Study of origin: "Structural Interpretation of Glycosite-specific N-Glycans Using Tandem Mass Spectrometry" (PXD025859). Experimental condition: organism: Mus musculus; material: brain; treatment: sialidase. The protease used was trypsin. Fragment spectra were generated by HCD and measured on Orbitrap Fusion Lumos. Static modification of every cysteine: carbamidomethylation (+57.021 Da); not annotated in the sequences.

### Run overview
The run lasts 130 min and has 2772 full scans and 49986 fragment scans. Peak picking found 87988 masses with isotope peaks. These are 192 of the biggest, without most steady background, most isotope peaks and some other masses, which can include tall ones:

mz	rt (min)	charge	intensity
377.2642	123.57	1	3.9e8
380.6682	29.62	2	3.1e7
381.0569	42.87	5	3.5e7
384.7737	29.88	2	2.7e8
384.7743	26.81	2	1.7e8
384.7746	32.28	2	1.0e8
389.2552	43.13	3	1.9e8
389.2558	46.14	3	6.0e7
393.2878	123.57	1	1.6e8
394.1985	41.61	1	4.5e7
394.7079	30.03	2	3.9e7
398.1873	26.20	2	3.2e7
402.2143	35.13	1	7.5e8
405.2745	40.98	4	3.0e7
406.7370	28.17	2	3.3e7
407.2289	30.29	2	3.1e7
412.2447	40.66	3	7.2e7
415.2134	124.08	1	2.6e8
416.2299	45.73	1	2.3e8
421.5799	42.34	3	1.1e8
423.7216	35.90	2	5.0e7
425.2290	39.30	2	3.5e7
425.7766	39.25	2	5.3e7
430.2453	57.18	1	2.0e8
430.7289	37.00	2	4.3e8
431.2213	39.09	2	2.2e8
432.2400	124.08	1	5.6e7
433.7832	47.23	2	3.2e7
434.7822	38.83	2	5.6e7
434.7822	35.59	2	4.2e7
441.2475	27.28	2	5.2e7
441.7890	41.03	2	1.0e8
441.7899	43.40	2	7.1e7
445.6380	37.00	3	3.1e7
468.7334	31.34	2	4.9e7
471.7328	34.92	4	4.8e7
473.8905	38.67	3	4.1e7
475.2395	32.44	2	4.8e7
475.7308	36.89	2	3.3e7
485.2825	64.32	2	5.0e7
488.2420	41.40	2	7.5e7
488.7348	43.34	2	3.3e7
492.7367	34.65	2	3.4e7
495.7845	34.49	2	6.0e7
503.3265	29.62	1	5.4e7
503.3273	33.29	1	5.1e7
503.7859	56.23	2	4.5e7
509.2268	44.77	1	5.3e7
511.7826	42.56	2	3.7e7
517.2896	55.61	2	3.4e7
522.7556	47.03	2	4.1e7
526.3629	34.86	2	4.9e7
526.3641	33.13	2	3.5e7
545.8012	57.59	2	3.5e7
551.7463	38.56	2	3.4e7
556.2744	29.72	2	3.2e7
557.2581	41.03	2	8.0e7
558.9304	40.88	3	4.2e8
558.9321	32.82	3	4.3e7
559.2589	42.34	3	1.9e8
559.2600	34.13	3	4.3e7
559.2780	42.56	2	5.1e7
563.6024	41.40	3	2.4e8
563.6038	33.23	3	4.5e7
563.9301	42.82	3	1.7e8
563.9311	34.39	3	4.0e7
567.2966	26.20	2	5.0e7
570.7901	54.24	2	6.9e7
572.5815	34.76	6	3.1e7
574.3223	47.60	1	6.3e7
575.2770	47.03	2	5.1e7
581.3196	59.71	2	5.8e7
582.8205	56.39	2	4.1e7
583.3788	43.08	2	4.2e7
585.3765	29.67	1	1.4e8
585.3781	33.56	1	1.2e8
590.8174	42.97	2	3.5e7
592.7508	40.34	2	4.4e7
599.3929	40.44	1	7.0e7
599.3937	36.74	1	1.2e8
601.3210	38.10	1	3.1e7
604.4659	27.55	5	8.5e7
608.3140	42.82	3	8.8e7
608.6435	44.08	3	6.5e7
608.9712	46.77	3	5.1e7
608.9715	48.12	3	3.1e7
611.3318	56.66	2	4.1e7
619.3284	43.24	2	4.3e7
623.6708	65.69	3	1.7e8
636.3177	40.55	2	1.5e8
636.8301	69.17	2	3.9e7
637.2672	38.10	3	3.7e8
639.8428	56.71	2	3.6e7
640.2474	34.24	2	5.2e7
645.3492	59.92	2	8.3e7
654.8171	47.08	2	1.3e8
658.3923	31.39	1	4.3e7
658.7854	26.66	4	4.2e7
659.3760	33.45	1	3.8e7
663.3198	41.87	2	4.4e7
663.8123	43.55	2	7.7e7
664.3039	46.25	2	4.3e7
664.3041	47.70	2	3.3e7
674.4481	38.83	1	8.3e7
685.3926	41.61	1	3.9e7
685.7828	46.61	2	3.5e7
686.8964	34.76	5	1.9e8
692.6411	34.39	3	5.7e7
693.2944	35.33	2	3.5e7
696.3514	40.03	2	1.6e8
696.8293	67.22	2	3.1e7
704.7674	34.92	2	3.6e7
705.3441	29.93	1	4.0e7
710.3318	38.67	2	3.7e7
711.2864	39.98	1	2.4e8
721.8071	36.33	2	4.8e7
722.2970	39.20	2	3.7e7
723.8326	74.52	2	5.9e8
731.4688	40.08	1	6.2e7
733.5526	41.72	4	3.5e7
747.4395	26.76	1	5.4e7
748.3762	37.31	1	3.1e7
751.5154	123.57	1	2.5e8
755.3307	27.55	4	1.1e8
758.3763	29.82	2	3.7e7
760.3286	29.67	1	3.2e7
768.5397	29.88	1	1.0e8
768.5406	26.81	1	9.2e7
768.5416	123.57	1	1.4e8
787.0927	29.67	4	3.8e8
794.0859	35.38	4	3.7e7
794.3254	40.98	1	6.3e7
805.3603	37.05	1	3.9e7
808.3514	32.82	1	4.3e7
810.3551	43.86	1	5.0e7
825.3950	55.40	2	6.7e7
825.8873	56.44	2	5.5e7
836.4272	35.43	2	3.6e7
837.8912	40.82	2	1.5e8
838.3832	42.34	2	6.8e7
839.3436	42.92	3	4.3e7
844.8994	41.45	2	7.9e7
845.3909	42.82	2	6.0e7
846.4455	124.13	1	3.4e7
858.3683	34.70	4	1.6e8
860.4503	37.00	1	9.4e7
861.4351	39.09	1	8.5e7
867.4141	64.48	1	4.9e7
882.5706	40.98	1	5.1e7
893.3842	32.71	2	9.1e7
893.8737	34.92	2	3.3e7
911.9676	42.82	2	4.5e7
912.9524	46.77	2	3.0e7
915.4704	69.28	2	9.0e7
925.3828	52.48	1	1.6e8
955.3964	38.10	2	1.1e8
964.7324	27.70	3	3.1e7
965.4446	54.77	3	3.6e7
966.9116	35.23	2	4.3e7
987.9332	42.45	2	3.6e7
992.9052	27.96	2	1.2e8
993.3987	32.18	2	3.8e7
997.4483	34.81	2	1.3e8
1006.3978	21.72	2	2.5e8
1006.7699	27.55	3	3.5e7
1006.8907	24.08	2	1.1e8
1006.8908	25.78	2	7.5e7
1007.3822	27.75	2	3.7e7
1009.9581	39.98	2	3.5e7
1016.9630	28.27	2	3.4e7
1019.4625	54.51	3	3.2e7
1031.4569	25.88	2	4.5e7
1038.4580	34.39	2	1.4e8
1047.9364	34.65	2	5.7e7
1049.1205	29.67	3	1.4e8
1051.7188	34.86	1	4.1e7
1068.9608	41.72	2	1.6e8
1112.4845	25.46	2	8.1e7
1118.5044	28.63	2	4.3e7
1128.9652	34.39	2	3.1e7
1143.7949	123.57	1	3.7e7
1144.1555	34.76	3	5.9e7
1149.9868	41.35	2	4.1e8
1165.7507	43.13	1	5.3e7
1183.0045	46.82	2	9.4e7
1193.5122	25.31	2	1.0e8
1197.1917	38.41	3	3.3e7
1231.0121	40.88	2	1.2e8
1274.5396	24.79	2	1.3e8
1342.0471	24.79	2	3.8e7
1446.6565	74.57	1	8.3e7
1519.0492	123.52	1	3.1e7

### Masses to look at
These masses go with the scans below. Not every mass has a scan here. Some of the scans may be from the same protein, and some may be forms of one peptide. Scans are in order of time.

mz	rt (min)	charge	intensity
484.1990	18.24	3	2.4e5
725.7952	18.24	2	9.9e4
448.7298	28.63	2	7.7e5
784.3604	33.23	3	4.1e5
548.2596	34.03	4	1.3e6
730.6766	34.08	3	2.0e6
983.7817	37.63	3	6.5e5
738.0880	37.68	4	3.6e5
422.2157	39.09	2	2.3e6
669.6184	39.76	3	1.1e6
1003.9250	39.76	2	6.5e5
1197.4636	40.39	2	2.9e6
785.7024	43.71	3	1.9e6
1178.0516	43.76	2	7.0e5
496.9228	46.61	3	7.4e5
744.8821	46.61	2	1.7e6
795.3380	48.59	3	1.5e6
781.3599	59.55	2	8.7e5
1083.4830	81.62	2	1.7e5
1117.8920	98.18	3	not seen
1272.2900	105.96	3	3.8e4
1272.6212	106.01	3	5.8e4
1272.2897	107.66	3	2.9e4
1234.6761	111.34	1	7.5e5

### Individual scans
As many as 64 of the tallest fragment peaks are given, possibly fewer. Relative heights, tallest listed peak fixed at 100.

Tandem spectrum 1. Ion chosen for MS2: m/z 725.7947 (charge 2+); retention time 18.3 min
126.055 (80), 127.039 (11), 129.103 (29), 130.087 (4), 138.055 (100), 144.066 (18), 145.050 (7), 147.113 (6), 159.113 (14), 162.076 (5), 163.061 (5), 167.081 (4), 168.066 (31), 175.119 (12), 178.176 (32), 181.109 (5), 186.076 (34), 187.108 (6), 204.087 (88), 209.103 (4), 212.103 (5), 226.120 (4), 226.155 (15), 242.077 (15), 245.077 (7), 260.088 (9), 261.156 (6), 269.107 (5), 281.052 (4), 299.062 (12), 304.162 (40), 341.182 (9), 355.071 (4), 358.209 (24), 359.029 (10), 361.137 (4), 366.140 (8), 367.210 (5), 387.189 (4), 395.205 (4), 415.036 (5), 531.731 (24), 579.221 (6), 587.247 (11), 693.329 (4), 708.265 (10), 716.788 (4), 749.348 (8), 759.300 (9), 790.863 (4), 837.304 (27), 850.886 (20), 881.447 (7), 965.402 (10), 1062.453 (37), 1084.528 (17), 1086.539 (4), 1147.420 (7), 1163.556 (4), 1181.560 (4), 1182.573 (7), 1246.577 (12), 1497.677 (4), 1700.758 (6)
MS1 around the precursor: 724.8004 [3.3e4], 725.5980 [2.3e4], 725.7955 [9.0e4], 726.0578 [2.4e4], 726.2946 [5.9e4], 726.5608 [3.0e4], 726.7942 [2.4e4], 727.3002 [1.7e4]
Candidates, best first:
  GSDEPKEECDER: confident, 99%
Protein: Prolow-density lipoprotein receptor-related protein 1 (Lrp1, Q91ZX7)
Peak labels: [(175.119, "y1+"), (242.077, "b3-H2O+"), (260.088, "b3+"), (304.162, "y2+"), (387.189, "internal KEE"), (531.731, "y8++"), (579.221, "y4+"), (587.247, "y9-H2O++"), (708.265, "y5+"), (716.788, "precursor-H2O++"), (759.300, "internal PKEECD"), (837.304, "y6+"), (965.402, "y7+"), (1062.453, "y8+"), (1147.420, "b10+")]

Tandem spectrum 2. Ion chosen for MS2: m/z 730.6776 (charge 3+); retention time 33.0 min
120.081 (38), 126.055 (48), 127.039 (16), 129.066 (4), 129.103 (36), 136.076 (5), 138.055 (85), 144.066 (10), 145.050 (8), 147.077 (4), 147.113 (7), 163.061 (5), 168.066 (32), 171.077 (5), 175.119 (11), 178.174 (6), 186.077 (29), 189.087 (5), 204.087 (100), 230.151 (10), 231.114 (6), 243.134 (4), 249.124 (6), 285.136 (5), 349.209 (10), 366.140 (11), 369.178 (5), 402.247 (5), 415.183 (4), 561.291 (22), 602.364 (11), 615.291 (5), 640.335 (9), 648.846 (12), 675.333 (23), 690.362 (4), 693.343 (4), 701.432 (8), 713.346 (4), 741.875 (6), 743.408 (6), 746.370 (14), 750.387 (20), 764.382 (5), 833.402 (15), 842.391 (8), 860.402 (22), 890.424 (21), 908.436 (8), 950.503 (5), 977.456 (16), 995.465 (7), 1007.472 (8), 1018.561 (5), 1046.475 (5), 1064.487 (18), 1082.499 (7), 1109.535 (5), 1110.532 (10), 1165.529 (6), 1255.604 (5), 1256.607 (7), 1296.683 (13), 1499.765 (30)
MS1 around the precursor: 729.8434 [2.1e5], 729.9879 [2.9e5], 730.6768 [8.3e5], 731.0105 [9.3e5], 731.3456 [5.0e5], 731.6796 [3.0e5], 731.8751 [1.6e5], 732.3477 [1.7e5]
Candidates, best first:
  WTGHNVTVVQR plus an N-glycan near 892 Da; its composition is open, taking the precursor as the M+1 isotope peak: probable, 90%
Protein: Prolow-density lipoprotein receptor-related protein 1 (Lrp1, Q91ZX7)
Peak labels: [(138.055, "oxonium HexNAc fragment"), (144.066, "oxonium HexNAc fragment"), (168.066, "oxonium HexNAc-2H2O"), (175.119, "y1+"), (186.077, "oxonium HexNAc-H2O"), (204.087, "oxonium HexNAc"), (366.140, "oxonium HexHexNAc"), (402.247, "y3+"), (602.364, "y5+"), (648.846, "Y0++"), (701.432, "y6+"), (750.387, "Y1++"), (1296.683, "Y0+"), (1499.765, "Y1+")]

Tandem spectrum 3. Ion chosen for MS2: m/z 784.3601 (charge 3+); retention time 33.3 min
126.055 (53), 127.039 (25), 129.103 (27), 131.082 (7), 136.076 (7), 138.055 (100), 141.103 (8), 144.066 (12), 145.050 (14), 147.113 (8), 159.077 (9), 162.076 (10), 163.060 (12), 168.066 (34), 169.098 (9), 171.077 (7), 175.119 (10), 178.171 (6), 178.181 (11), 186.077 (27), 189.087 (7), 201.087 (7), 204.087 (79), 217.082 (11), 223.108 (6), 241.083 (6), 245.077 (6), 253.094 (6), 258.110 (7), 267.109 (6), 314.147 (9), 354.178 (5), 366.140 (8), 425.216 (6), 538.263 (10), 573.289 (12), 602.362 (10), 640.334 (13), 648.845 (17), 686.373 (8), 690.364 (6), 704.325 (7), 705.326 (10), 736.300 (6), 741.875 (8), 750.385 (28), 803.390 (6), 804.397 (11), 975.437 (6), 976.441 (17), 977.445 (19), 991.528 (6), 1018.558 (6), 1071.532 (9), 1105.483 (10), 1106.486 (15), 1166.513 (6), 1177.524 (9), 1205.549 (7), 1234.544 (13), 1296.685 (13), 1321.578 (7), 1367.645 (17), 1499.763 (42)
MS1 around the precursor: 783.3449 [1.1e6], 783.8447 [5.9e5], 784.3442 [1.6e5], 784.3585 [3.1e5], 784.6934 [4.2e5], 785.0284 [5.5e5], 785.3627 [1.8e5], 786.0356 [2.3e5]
Candidates, best first:
  WTGHN[+1054.3700]VTVVQR: probable, 90%
Protein: Prolow-density lipoprotein receptor-related protein 1 (Lrp1, Q91ZX7)
Peak labels: [(131.082, "internal TG-CO"), (138.055, "oxonium HexNAc fragment"), (144.066, "oxonium HexNAc fragment"), (159.077, "internal TG"), (168.066, "oxonium HexNAc-2H2O"), (175.119, "y1+"), (186.077, "oxonium HexNAc-H2O"), (204.087, "oxonium HexNAc"), (366.140, "oxonium HexHexNAc"), (602.362, "y5+"), (648.845, "Y0++"), (750.385, "Y1++"), (991.528, "y9-H2O+"), (1296.685, "Y0+"), (1499.763, "Y1+")]

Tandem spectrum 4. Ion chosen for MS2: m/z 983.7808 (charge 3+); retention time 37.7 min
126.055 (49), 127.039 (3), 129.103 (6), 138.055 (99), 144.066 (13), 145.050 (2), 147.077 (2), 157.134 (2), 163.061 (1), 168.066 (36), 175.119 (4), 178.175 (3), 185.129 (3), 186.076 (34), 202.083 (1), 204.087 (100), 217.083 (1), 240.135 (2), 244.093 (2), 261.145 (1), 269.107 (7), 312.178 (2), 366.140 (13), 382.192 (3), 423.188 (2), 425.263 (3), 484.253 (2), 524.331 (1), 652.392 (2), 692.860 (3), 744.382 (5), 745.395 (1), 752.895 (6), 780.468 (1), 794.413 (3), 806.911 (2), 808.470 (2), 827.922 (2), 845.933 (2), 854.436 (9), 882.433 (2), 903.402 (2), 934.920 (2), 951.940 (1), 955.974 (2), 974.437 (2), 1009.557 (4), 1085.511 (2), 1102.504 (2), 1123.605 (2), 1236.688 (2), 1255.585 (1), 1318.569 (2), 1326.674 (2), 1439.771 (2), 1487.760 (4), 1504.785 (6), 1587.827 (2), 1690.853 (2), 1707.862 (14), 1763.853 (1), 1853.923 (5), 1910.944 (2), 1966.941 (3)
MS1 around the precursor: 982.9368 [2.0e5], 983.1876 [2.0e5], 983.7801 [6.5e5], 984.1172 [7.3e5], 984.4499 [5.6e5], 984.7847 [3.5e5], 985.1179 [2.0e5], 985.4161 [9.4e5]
Candidates, best first:
  MHIN[+1444.5339]GSNVQVLHR: probable, 90%
Protein: Prolow-density lipoprotein receptor-related protein 1 (Lrp1, Q91ZX7)
Peak labels: [(138.055, "oxonium HexNAc fragment"), (144.066, "oxonium HexNAc fragment"), (168.066, "oxonium HexNAc-2H2O"), (175.119, "y1+"), (186.076, "oxonium HexNAc-H2O"), (202.083, "internal SN"), (204.087, "oxonium HexNAc"), (269.107, "b2+"), (312.178, "y2+"), (366.140, "oxonium HexHexNAc"), (382.192, "b3+"), (425.263, "y3+"), (524.331, "y4+"), (652.392, "y5+"), (752.895, "Y0++"), (854.436, "Y1++"), (955.974, "Y2++"), (1009.557, "y9+"), (1123.605, "y10+"), (1236.688, "y11+"), (1504.785, "Y0+"), (1707.862, "Y1+"), (1853.923, "Y1+Fuc+"), (1910.944, "Y2+")]

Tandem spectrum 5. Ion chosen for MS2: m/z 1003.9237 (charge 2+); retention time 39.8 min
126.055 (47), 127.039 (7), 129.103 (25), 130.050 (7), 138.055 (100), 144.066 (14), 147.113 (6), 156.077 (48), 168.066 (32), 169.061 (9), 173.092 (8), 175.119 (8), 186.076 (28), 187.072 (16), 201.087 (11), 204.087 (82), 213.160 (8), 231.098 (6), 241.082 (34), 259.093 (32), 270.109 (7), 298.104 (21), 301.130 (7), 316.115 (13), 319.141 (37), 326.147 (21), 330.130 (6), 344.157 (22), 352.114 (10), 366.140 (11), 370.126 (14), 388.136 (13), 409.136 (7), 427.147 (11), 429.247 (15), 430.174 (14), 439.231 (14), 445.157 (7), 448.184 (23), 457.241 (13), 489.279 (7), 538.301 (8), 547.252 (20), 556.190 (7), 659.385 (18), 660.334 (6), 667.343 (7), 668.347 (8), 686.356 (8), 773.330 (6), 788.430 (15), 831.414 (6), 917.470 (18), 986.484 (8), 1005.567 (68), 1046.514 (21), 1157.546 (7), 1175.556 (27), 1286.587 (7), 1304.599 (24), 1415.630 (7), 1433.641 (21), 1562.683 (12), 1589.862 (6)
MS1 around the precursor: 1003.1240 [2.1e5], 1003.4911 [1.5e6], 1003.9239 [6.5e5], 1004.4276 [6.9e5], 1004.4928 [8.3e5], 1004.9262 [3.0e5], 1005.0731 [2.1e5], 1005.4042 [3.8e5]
Candidates, best first:
  EGEEEEEEEEEGLRGEK: confident, 99%
Protein: Acidic leucine-rich nuclear phosphoprotein 32 family member E (Anp32e, P97822)
Peak labels: [(129.103, "y1-H2O+"), (147.113, "y1+"), (169.061, "b2-H2O+"), (187.072, "b2+"), (298.104, "b3-H2O+"), (316.115, "b3+"), (370.126, "internal EEE-H2O"), (388.136, "internal EEE"), (427.147, "b4-H2O+"), (445.157, "b4+"), (489.279, "y4+"), (556.190, "b5-H2O+"), (659.385, "y6+"), (773.330, "y13-NH3++"), (788.430, "y7+"), (917.470, "y8+"), (1046.514, "y9+"), (1157.546, "y10-H2O+"), (1175.556, "y10+"), (1286.587, "y11-H2O+"), (1304.599, "y11+"), (1415.630, "y12-H2O+"), (1433.641, "y12+"), (1562.683, "y13+")]

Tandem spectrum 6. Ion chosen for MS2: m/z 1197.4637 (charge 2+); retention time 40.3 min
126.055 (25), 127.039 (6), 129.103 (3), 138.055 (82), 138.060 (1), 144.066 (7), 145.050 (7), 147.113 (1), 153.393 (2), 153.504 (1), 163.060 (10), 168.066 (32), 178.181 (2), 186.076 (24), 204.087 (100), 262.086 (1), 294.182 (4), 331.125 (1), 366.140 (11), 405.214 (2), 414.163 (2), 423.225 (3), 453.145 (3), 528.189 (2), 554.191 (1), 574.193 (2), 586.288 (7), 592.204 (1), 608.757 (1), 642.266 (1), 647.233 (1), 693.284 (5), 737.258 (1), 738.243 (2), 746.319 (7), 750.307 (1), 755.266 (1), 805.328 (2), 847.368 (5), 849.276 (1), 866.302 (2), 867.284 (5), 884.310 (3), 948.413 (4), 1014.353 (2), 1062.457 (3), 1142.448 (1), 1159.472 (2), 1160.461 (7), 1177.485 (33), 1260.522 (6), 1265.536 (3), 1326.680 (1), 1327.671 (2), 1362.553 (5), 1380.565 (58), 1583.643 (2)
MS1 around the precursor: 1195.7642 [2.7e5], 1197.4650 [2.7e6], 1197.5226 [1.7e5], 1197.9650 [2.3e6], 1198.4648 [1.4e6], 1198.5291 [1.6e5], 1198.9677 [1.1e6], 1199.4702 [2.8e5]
Candidates, best first:
  DN[+1216.4229]TTCYEFK: probable, 90%
Protein: Prolow-density lipoprotein receptor-related protein 1 (Lrp1, Q91ZX7)
Peak labels: [(129.103, "y1-H2O+"), (138.055, "oxonium HexNAc fragment"), (144.066, "oxonium HexNAc fragment"), (147.113, "y1+"), (168.066, "oxonium HexNAc-2H2O"), (186.076, "oxonium HexNAc-H2O"), (204.087, "oxonium HexNAc"), (262.086, "internal TC"), (294.182, "y2+"), (331.125, "b3+"), (366.140, "oxonium HexHexNAc"), (405.214, "y3-H2O+"), (414.163, "b4-H2O+"), (423.225, "y3+"), (453.145, "internal CYE"), (528.189, "oxonium Hex2HexNAc"), (554.191, "internal TCYE"), (574.193, "b5-H2O+"), (586.288, "y4+"), (592.204, "b5+"), (737.258, "b6-H2O+"), (738.243, "b6-NH3+"), (746.319, "y5+"), (755.266, "b6+"), (847.368, "y6+"), (866.302, "b7-H2O+"), (867.284, "b7-NH3+"), (884.310, "b7+"), (948.413, "y7+"), (1014.353, "b8-NH3+"), (1062.457, "y8+"), (1177.485, "Y0+"), (1380.565, "Y1+"), (1583.643, "Y2+")]

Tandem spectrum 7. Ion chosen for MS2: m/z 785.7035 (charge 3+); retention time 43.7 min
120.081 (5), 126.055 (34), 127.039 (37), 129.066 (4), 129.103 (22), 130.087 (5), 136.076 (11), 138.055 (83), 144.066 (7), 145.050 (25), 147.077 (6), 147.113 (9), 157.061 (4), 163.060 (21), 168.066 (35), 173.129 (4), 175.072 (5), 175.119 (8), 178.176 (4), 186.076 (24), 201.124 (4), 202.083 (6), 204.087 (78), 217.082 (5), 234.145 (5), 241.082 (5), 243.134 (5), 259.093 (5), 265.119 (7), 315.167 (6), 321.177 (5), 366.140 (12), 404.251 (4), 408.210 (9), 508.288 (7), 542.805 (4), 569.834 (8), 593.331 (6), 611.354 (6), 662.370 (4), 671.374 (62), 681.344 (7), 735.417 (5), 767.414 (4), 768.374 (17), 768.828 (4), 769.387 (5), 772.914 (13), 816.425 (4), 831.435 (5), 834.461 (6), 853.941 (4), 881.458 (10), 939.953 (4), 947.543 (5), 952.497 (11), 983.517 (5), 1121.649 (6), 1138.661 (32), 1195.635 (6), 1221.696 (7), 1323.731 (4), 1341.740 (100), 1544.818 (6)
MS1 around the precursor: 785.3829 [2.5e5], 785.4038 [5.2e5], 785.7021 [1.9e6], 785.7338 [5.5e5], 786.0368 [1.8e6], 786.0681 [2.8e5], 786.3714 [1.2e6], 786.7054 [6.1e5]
Candidates, best first:
  GVTHLN[+1216.4229]ISGLK: probable, 90%
Protein: Prolow-density lipoprotein receptor-related protein 1 (Lrp1, Q91ZX7)
Peak labels: [(129.103, "a2+"), (130.087, "y1-NH3+"), (138.055, "oxonium HexNAc fragment"), (144.066, "oxonium HexNAc fragment"), (147.113, "y1+"), (168.066, "oxonium HexNAc-2H2O"), (173.129, "internal VT-CO"), (186.076, "oxonium HexNAc-H2O"), (201.124, "internal VT"), (204.087, "oxonium HexNAc"), (315.167, "internal NIS"), (366.140, "oxonium HexHexNAc"), (404.251, "y4+"), (508.288, "b5+"), (569.834, "Y0++"), (671.374, "Y1++"), (735.417, "b7+"), (772.914, "Y2++"), (853.941, "Y3++"), (1138.661, "Y0+"), (1341.740, "Y1+"), (1544.818, "Y2+")]

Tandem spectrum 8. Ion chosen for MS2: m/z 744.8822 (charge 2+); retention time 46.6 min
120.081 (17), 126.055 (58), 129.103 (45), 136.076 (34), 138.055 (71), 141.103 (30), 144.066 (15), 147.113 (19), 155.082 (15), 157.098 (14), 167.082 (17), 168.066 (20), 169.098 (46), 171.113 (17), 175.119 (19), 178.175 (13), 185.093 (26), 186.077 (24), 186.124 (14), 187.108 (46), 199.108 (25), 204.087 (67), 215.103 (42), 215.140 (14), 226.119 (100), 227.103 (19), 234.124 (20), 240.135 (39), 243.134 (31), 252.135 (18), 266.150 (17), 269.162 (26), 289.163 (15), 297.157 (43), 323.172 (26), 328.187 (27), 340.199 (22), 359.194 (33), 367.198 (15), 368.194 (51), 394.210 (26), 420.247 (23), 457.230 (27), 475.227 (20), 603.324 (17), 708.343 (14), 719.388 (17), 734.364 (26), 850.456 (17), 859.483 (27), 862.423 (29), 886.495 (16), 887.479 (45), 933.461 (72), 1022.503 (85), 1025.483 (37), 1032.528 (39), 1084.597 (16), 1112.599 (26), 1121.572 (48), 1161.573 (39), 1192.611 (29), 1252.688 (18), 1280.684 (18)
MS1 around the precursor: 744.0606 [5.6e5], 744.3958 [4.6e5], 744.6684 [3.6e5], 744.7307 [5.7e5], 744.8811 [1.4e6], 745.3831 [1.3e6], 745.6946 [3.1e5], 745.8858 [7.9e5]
Candidates, best first:
  DVIEVAQMKGENR: confident, 99%
Protein: Prolow-density lipoprotein receptor-related protein 1 (Lrp1, Q91ZX7)
Peak labels: [(175.119, "y1+"), (187.108, "a2+"), (215.103, "b2+"), (289.163, "y2+"), (328.187, "b3+"), (457.230, "b4+"), (475.227, "y4+"), (603.324, "y5+"), (734.364, "y6+"), (862.423, "y7+"), (933.461, "y8+"), (1032.528, "y9+"), (1161.573, "y10+")]

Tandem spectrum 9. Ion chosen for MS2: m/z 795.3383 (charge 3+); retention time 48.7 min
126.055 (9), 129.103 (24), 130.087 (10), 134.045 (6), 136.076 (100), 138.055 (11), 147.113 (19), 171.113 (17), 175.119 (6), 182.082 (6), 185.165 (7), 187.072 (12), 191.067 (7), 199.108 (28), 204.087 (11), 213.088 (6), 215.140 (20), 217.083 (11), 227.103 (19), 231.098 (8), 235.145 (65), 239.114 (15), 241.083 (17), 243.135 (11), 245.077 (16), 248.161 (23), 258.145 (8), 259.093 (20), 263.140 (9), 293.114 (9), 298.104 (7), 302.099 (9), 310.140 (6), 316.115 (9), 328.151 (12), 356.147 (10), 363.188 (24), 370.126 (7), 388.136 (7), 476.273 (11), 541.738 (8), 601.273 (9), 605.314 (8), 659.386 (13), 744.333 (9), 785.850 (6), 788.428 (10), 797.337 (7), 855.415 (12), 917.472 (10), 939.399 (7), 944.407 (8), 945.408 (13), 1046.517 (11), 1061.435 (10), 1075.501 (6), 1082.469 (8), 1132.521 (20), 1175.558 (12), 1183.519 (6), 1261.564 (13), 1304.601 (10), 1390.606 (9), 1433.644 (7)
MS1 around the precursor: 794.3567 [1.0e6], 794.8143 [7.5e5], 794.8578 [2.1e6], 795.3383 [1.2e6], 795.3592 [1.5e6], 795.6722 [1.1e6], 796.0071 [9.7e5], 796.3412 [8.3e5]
Relative to scan 5, this peptide measures about 377.16 Da heavier. The peaks in common include that scan's y1+, y6+, y7+, y8+, y9+, y10+, y11+ and y12+.
Candidates, best first:
  YVDEGEEEEEEEEEGLRGEK: confident, 99%
Protein: Acidic leucine-rich nuclear phosphoprotein 32 family member E (Anp32e, P97822)
Peak labels: [(129.103, "y1-H2O+"), (130.087, "y1-NH3+"), (136.076, "imm(Y)"), (147.113, "y1+"), (235.145, "a2+"), (258.145, "y2-H2O+"), (263.140, "b2+"), (298.104, "internal EGE-H2O"), (302.099, "internal DEG"), (316.115, "internal EGE"), (370.126, "internal EEE-H2O"), (388.136, "internal EEE"), (659.386, "y6+"), (788.428, "y7+"), (917.472, "y8+"), (939.399, "y16++"), (1046.517, "y9+"), (1061.435, "y18++"), (1175.558, "y10+"), (1304.601, "y11+"), (1433.644, "y12+")]

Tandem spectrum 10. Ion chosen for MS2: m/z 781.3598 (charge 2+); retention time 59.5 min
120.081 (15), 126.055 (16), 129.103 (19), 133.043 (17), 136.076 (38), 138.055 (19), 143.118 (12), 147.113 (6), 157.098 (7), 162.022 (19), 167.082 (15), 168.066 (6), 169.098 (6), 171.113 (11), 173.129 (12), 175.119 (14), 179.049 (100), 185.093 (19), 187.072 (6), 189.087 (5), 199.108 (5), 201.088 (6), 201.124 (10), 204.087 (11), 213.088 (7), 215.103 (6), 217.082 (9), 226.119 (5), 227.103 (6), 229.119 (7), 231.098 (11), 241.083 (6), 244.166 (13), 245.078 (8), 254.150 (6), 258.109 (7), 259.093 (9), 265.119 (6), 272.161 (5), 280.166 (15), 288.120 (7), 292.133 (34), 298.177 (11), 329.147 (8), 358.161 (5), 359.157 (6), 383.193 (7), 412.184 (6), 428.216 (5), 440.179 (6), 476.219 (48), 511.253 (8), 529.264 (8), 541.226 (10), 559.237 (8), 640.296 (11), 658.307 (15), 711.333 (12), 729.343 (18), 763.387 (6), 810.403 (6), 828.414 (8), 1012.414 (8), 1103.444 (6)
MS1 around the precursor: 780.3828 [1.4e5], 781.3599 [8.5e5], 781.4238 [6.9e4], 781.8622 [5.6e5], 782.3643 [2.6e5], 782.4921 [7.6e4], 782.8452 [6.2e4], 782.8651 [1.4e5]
Candidates, best first:
  AVTEGAQ[+0.9840]AVEEPSIC: confident, 99%
Protein: NADH-ubiquinone oxidoreductase 75 kDa subunit, mitochondrial (Ndufs1, Q91VD9)
Peak labels: [(133.043, "imm(C(cam))"), (143.118, "a2+"), (157.098, "internal PS-CO"), (167.082, "internal PS-H2O"), (171.113, "b2+"), (173.129, "internal VT-CO"), (179.049, "y1+"), (185.093, "internal PS"), (187.072, "internal EG"), (199.108, "internal EP-CO"), (201.088, "internal AQ[+0.9840]"), (201.124, "internal VT"), (213.088, "internal TE-H2O"), (227.103, "internal EP"), (229.119, "internal VE"), (231.098, "internal TE"), (241.083, "internal EE-H2O"), (244.166, "a3+"), (254.150, "b3-H2O+"), (258.109, "internal EGA"), (259.093, "internal EE"), (272.161, "b3+"), (280.166, "internal PSI-H2O"), (288.120, "internal TEG"), (292.133, "y2+"), (298.177, "internal PSI"), (329.147, "internal GAQ[+0.9840]A"), (358.161, "internal VEE"), (359.157, "internal TEGA"), (383.193, "b4-H2O+"), (476.219, "y4+"), (511.253, "b6-H2O+"), (529.264, "b6+"), (640.296, "b7-H2O+"), (658.307, "b7+"), (711.333, "b8-H2O+"), (729.343, "b8+"), (810.403, "b9-H2O+"), (828.414, "b9+")]

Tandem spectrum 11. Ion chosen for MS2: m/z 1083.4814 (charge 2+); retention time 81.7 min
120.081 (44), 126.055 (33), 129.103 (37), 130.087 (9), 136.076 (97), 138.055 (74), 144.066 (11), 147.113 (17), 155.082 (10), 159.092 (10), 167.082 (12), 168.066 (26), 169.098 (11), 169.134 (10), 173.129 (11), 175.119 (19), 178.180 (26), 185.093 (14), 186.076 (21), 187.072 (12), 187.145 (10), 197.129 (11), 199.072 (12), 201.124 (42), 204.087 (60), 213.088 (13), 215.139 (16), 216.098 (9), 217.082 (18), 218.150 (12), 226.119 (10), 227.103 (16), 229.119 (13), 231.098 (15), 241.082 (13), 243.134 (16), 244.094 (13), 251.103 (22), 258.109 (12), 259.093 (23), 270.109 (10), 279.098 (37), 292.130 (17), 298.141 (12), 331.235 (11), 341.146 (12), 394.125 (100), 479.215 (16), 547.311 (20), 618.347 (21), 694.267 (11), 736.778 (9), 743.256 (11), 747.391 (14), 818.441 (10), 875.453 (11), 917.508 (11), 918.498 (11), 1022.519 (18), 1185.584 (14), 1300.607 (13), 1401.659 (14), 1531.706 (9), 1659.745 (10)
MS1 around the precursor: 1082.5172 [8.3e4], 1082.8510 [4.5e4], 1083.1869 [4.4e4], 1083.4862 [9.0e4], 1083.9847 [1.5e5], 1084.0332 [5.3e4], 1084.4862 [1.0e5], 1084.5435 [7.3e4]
Candidates, best first:
  YDDIEETN[+0.9840]YFQQ[+0.9840]ASELAK: confident, 98%
Protein: NADH-ubiquinone oxidoreductase 75 kDa subunit, mitochondrial (Ndufs1, Q91VD9)
Peak labels: [(120.081, "imm(F)"), (129.103, "y1-H2O+"), (130.087, "y1-NH3+"), (136.076, "imm(Y)"), (147.113, "y1+"), (199.072, "internal TN[+0.9840]-H2O"), (201.124, "y2-NH3+"), (213.088, "internal ET-H2O"), (215.139, "internal IE-CO"), (217.082, "internal TN[+0.9840]"), (218.150, "y2+"), (229.119, "internal DI"), (231.098, "internal ET"), (241.082, "internal EE-H2O"), (243.134, "internal IE"), (251.103, "a2+"), (258.109, "internal QQ[+0.9840]"), (259.093, "internal EE"), (279.098, "b2+"), (331.235, "y3+"), (394.125, "b3+"), (547.311, "y5+"), (618.347, "y6+"), (747.391, "y7+"), (875.453, "y8+"), (1022.519, "y9+"), (1185.584, "y10+"), (1300.607, "y11+"), (1401.659, "y12+"), (1659.745, "y14+")]

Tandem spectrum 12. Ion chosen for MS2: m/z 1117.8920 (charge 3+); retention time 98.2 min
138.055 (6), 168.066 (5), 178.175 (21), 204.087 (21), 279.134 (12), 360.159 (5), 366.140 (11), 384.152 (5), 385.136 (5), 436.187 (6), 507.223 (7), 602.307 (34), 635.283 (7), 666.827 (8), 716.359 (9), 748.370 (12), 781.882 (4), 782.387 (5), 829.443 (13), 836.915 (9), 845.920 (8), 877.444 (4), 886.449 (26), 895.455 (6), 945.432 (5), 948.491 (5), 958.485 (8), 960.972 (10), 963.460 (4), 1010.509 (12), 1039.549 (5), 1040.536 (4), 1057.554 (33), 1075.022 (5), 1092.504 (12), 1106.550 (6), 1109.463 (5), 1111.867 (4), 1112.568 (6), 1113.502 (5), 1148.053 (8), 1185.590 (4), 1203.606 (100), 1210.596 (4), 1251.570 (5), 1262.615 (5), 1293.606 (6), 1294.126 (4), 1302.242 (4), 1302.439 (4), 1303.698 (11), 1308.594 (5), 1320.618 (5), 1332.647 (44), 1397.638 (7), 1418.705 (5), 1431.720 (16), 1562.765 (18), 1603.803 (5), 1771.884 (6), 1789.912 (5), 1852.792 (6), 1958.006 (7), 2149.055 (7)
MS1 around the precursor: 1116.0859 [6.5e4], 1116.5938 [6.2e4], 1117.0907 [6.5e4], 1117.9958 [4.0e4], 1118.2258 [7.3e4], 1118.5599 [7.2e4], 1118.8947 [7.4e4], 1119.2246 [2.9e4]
Candidates, best first:
  TGTAASNLIEVFVDGQSVMVEPGTTVLQACEK: confident, 99%
Protein: NADH-ubiquinone oxidoreductase 75 kDa subunit, mitochondrial (Ndufs1, Q91VD9)
Peak labels: [(360.159, "internal MVE"), (436.187, "y3+"), (507.223, "y4+"), (602.307, "y11++"), (635.283, "y5+"), (666.827, "y12++"), (716.359, "b8+"), (748.370, "y6+"), (781.882, "y14++"), (782.387, "y14++ iso1"), (829.443, "b9+"), (948.491, "y8+"), (958.485, "b10+"), (1039.549, "b11-H2O+"), (1040.536, "b11-NH3+"), (1057.554, "b11+"), (1106.550, "y10+"), (1148.053, "y21++"), (1185.590, "y11-H2O+"), (1203.606, "y11+"), (1303.698, "b13+"), (1332.647, "y12+"), (1418.705, "b14+"), (1431.720, "y13+"), (1562.765, "y14+"), (1603.803, "b16+"), (1771.884, "b18-H2O+"), (1789.912, "b18+"), (2149.055, "b21+")]

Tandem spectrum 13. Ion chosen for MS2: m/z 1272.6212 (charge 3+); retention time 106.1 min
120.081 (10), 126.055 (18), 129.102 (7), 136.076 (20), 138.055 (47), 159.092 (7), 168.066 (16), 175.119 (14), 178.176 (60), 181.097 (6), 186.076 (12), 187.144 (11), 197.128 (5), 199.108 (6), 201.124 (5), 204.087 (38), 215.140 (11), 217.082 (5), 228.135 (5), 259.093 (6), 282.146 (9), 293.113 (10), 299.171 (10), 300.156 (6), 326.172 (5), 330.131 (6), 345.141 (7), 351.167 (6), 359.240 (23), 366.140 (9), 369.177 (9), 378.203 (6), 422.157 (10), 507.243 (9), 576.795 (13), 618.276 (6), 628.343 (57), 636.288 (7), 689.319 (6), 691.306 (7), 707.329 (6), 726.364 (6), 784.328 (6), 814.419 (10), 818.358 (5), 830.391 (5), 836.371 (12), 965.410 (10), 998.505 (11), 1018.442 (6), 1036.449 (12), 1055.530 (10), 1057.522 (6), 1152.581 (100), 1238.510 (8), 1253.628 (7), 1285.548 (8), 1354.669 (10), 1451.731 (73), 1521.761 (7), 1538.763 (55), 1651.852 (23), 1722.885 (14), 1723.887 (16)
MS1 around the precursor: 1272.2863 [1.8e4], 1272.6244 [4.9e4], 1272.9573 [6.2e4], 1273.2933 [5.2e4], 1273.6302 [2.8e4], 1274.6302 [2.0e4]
Candidates, best first:
  TLYEEAEEASDISQ[+0.9840]QVANLAISPTTPGPSWPGDALR as its M+1 isotope: possible, 50%
  TLYEEAEEASDISQQ[+0.9840]VANLAISPTTPGPSWPGDALR as its M+1 isotope: unlikely, 35%
Protein: Neurochondrin (Ncdn, Q9Z0E0)
Peak labels (top candidate): [(136.076, "imm(Y)"), (159.092, "imm(W)"), (175.119, "y1+"), (181.097, "internal PT-H2O"), (187.144, "a2+"), (197.128, "b2-H2O+"), (199.108, "internal PT"), (201.124, "internal IS"), (215.140, "b2+"), (217.082, "internal SQ[+0.9840]"), (228.135, "internal QV"), (259.093, "internal EE"), (282.146, "internal PTT-H2O"), (293.113, "internal YE"), (299.171, "internal QVA"), (300.156, "internal PTT"), (330.131, "internal EEA"), (345.141, "internal SQ[+0.9840]Q"), (359.240, "y3+"), (378.203, "b3+"), (422.157, "internal YEE"), (507.243, "b4+"), (576.795, "y11++"), (618.276, "b5-H2O+"), (628.343, "y6+"), (636.288, "b5+"), (689.319, "b6-H2O+"), (707.329, "b6+"), (726.364, "y14++"), (814.419, "y7+"), (818.358, "b7-H2O+"), (836.371, "b7+"), (965.410, "b8+"), (998.505, "y9+"), (1018.442, "b9-H2O+"), (1036.449, "b9+"), (1055.530, "y10+"), (1152.581, "y11+"), (1238.510, "b11+"), (1253.628, "y12+"), (1354.669, "y13+"), (1451.731, "y14+"), (1538.763, "y15+"), (1651.852, "y16+"), (1722.885, "y17+"), (1723.887, "y17+ iso1")]

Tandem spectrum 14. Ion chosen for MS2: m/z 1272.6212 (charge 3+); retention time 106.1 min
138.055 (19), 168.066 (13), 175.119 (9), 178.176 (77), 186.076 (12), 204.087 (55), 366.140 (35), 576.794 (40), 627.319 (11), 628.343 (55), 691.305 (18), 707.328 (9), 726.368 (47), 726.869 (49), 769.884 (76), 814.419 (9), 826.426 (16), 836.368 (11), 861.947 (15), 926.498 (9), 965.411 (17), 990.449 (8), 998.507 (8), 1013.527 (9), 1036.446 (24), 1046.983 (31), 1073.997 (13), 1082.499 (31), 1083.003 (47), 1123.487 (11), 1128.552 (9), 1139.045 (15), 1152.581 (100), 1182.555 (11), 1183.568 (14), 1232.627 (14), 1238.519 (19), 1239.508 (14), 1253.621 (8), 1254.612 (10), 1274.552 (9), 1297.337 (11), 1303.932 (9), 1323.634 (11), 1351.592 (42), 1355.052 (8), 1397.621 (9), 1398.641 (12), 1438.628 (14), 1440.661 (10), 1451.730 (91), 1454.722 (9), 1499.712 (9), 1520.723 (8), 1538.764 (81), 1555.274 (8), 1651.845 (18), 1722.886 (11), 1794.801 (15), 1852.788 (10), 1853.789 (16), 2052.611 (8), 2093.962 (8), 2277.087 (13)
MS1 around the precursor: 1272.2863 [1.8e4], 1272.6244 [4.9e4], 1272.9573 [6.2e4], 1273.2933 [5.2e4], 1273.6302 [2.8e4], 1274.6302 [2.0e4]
Candidates, best first:
  TLYEEAEEASDISQ[+0.9840]QVANLAISPTTPGPSWPGDALR as its M+1 isotope: possible, 50%
  TLYEEAEEASDISQQVAN[+0.9840]LAISPTTPGPSWPGDALR as its M+1 isotope: possible, 40%
Protein: Neurochondrin (Ncdn, Q9Z0E0)
Peak labels (top candidate): [(175.119, "y1+"), (576.794, "y11++"), (627.319, "y12++"), (628.343, "y6+"), (707.328, "b6+"), (726.368, "y14++"), (726.869, "y14++ iso1"), (769.884, "y15++"), (814.419, "y7+"), (826.426, "y16++"), (836.368, "b7+"), (861.947, "y17++"), (965.411, "b8+"), (998.507, "y9+"), (1036.446, "b9+"), (1123.487, "b10+"), (1152.581, "y11+"), (1232.627, "y24++"), (1253.621, "y12+"), (1351.592, "b12+"), (1438.628, "b13+"), (1451.730, "y14+"), (1538.764, "y15+"), (1651.845, "y16+"), (1722.886, "y17+"), (1794.801, "b16+"), (2277.087, "b21+")]

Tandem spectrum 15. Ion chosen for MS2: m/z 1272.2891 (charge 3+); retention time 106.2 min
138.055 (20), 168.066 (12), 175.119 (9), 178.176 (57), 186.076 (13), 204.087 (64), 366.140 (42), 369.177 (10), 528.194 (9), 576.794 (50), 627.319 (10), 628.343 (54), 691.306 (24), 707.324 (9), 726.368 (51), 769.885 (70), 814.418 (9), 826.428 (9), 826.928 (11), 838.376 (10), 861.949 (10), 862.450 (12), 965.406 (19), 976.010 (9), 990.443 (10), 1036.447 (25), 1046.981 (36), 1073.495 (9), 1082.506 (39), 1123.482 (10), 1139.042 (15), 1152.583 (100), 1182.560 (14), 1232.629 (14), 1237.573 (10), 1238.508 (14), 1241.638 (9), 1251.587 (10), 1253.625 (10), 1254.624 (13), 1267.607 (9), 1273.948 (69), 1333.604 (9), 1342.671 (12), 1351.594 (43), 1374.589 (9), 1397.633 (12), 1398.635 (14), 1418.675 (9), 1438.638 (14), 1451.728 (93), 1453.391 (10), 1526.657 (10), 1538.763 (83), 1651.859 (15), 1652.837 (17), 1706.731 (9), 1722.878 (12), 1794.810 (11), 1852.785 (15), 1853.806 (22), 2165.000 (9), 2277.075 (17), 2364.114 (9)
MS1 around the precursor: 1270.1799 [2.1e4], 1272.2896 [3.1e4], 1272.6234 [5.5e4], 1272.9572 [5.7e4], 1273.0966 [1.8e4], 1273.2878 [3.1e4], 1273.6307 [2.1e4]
Candidates, best first:
  TLYEEAEEASDISQQ[+0.9840]VANLAISPTTPGPSWPGDALR: possible, 50%
  TLYEEAEEASDISQ[+0.9840]QVANLAISPTTPGPSWPGDALR: unlikely, 30%
  TLYEEAEEASDISQQVAN[+0.9840]LAISPTTPGPSWPGDALR: unlikely, 10%
Protein: Neurochondrin (Ncdn, Q9Z0E0)
Peak labels (top candidate): [(175.119, "y1+"), (576.794, "y11++"), (627.319, "y12++"), (628.343, "y6+"), (707.324, "b6+"), (726.368, "y14++"), (769.885, "y15++"), (814.418, "y7+"), (826.428, "y16++"), (826.928, "y16++ iso1"), (861.949, "y17++"), (862.450, "y17++ iso1"), (965.406, "b8+"), (1036.447, "b9+"), (1123.482, "b10+"), (1152.583, "y11+"), (1232.629, "y24++"), (1238.508, "b11+"), (1253.625, "y12+"), (1254.624, "y12+ iso1"), (1351.594, "b12+"), (1451.728, "y14+"), (1538.763, "y15+"), (1651.859, "y16+"), (1722.878, "y17+"), (1794.810, "b16+"), (2277.075, "b21+"), (2364.114, "b22+")]

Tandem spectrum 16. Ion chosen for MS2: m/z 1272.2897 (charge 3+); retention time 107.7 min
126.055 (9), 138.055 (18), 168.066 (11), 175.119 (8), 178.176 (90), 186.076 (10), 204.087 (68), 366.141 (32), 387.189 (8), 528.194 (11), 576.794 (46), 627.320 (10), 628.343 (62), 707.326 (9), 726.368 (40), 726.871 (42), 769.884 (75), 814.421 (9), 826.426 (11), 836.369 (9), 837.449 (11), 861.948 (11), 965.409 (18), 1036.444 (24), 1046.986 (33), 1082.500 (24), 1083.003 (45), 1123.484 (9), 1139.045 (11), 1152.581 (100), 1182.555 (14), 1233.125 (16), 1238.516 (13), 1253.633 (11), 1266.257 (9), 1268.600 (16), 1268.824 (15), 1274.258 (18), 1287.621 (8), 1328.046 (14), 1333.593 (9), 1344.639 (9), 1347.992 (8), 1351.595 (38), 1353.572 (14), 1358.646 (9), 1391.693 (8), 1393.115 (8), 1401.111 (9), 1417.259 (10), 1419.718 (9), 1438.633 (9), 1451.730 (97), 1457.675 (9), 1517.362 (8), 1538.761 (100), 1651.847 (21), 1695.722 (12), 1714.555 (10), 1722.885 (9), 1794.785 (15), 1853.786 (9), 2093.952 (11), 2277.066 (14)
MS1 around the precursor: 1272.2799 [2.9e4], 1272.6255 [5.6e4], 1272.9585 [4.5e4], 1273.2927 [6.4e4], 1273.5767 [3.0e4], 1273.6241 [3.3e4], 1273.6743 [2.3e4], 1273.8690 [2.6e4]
Candidates, best first:
  TLYEEAEEASDISQQ[+0.9840]VANLAISPTTPGPSWPGDALR: possible, 55%
  TLYEEAEEASDISQ[+0.9840]QVANLAISPTTPGPSWPGDALR: possible, 40%
Protein: Neurochondrin (Ncdn, Q9Z0E0)
Peak labels (top candidate): [(175.119, "y1+"), (387.189, "internal ASDI"), (576.794, "y11++"), (627.320, "y12++"), (628.343, "y6+"), (707.326, "b6+"), (726.368, "y14++"), (726.871, "y14++ iso1"), (769.884, "y15++"), (814.421, "y7+"), (826.426, "y16++"), (836.369, "b7+"), (861.948, "y17++"), (965.409, "b8+"), (1036.444, "b9+"), (1123.484, "b10+"), (1152.581, "y11+"), (1238.516, "b11+"), (1253.633, "y12+"), (1333.593, "b12-H2O+"), (1351.595, "b12+"), (1438.633, "b13+"), (1451.730, "y14+"), (1538.761, "y15+"), (1651.847, "y16+"), (1695.722, "b15+"), (1722.885, "y17+"), (1794.785, "b16+"), (2277.066, "b21+")]

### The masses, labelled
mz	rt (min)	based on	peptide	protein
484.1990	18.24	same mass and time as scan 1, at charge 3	GSDEPKEECDER	Lrp1
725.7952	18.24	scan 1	GSDEPKEECDER	Lrp1
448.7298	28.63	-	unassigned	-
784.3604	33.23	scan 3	WTGHN[+1054.3700]VTVVQR	Lrp1
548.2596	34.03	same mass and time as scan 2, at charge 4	WTGHNVTVVQR plus an N-glycan near 892 Da; its composition is open, taking the precursor as the M+1 isotope peak	Lrp1
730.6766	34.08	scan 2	WTGHNVTVVQR, glycosylated (about 892 Da of glycan, composition uncertain), taking the precursor as the M+1 isotope peak	Lrp1
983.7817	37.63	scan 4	MHIN[+1444.5339]GSNVQVLHR	Lrp1
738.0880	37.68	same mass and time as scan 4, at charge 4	MHIN[+1444.5339]GSNVQVLHR	Lrp1
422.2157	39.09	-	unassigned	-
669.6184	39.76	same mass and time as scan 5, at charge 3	EGEEEEEEEEEGLRGEK	Anp32e
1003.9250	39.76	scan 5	EGEEEEEEEEEGLRGEK	Anp32e
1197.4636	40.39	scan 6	DN[+1216.4229]TTCYEFK	Lrp1
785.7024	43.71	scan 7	GVTHLN[+1216.4229]ISGLK	Lrp1
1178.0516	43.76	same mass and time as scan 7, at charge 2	GVTHLN[+1216.4229]ISGLK	Lrp1
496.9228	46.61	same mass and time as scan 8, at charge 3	DVIEVAQMKGENR	Lrp1
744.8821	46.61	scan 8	DVIEVAQMKGENR	Lrp1
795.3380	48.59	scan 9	YVDEGEEEEEEEEEGLRGEK	Anp32e
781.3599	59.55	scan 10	AVTEGAQ[+0.9840]AVEEPSIC	Ndufs1
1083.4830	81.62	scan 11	YDDIEETN[+0.9840]YFQQ[+0.9840]ASELAK	Ndufs1
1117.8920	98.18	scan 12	TGTAASNLIEVFVDGQSVMVEPGTTVLQACEK	Ndufs1
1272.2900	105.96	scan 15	TLYEEAEEASDISQQ[+0.9840]VANLAISPTTPGPSWPGDALR (site uncertain)	Ncdn
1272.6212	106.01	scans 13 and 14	TLYEEAEEASDISQ[+0.9840]QVANLAISPTTPGPSWPGDALR as its M+1 isotope (uncertain)	Ncdn
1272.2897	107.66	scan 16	TLYEEAEEASDISQQ[+0.9840]VANLAISPTTPGPSWPGDALR (site uncertain)	Ncdn
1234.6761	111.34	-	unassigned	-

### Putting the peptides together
- Scans 1, 2, 3, 4, 6, 7 and 8: 6 peptides of Prolow-density lipoprotein receptor-related protein 1 (Lrp1, Q91ZX7). These scans cover residues 1508-1518, 1575-1583, 3087-3099, 3524-3535, 3949-3959 and 3981-3993 of its 4545 residues.
- Scans 5 and 9: 2 peptides of Acidic leucine-rich nuclear phosphoprotein 32 family member E (Anp32e, P97822). These scans cover residues 227-246 of its 260 residues.
- Scans 10, 11 and 12: 3 peptides of NADH-ubiquinone oxidoreductase 75 kDa subunit, mitochondrial (Ndufs1, Q91VD9). These scans cover residues 24-55, 656-673 and 713-727 of its 727 residues.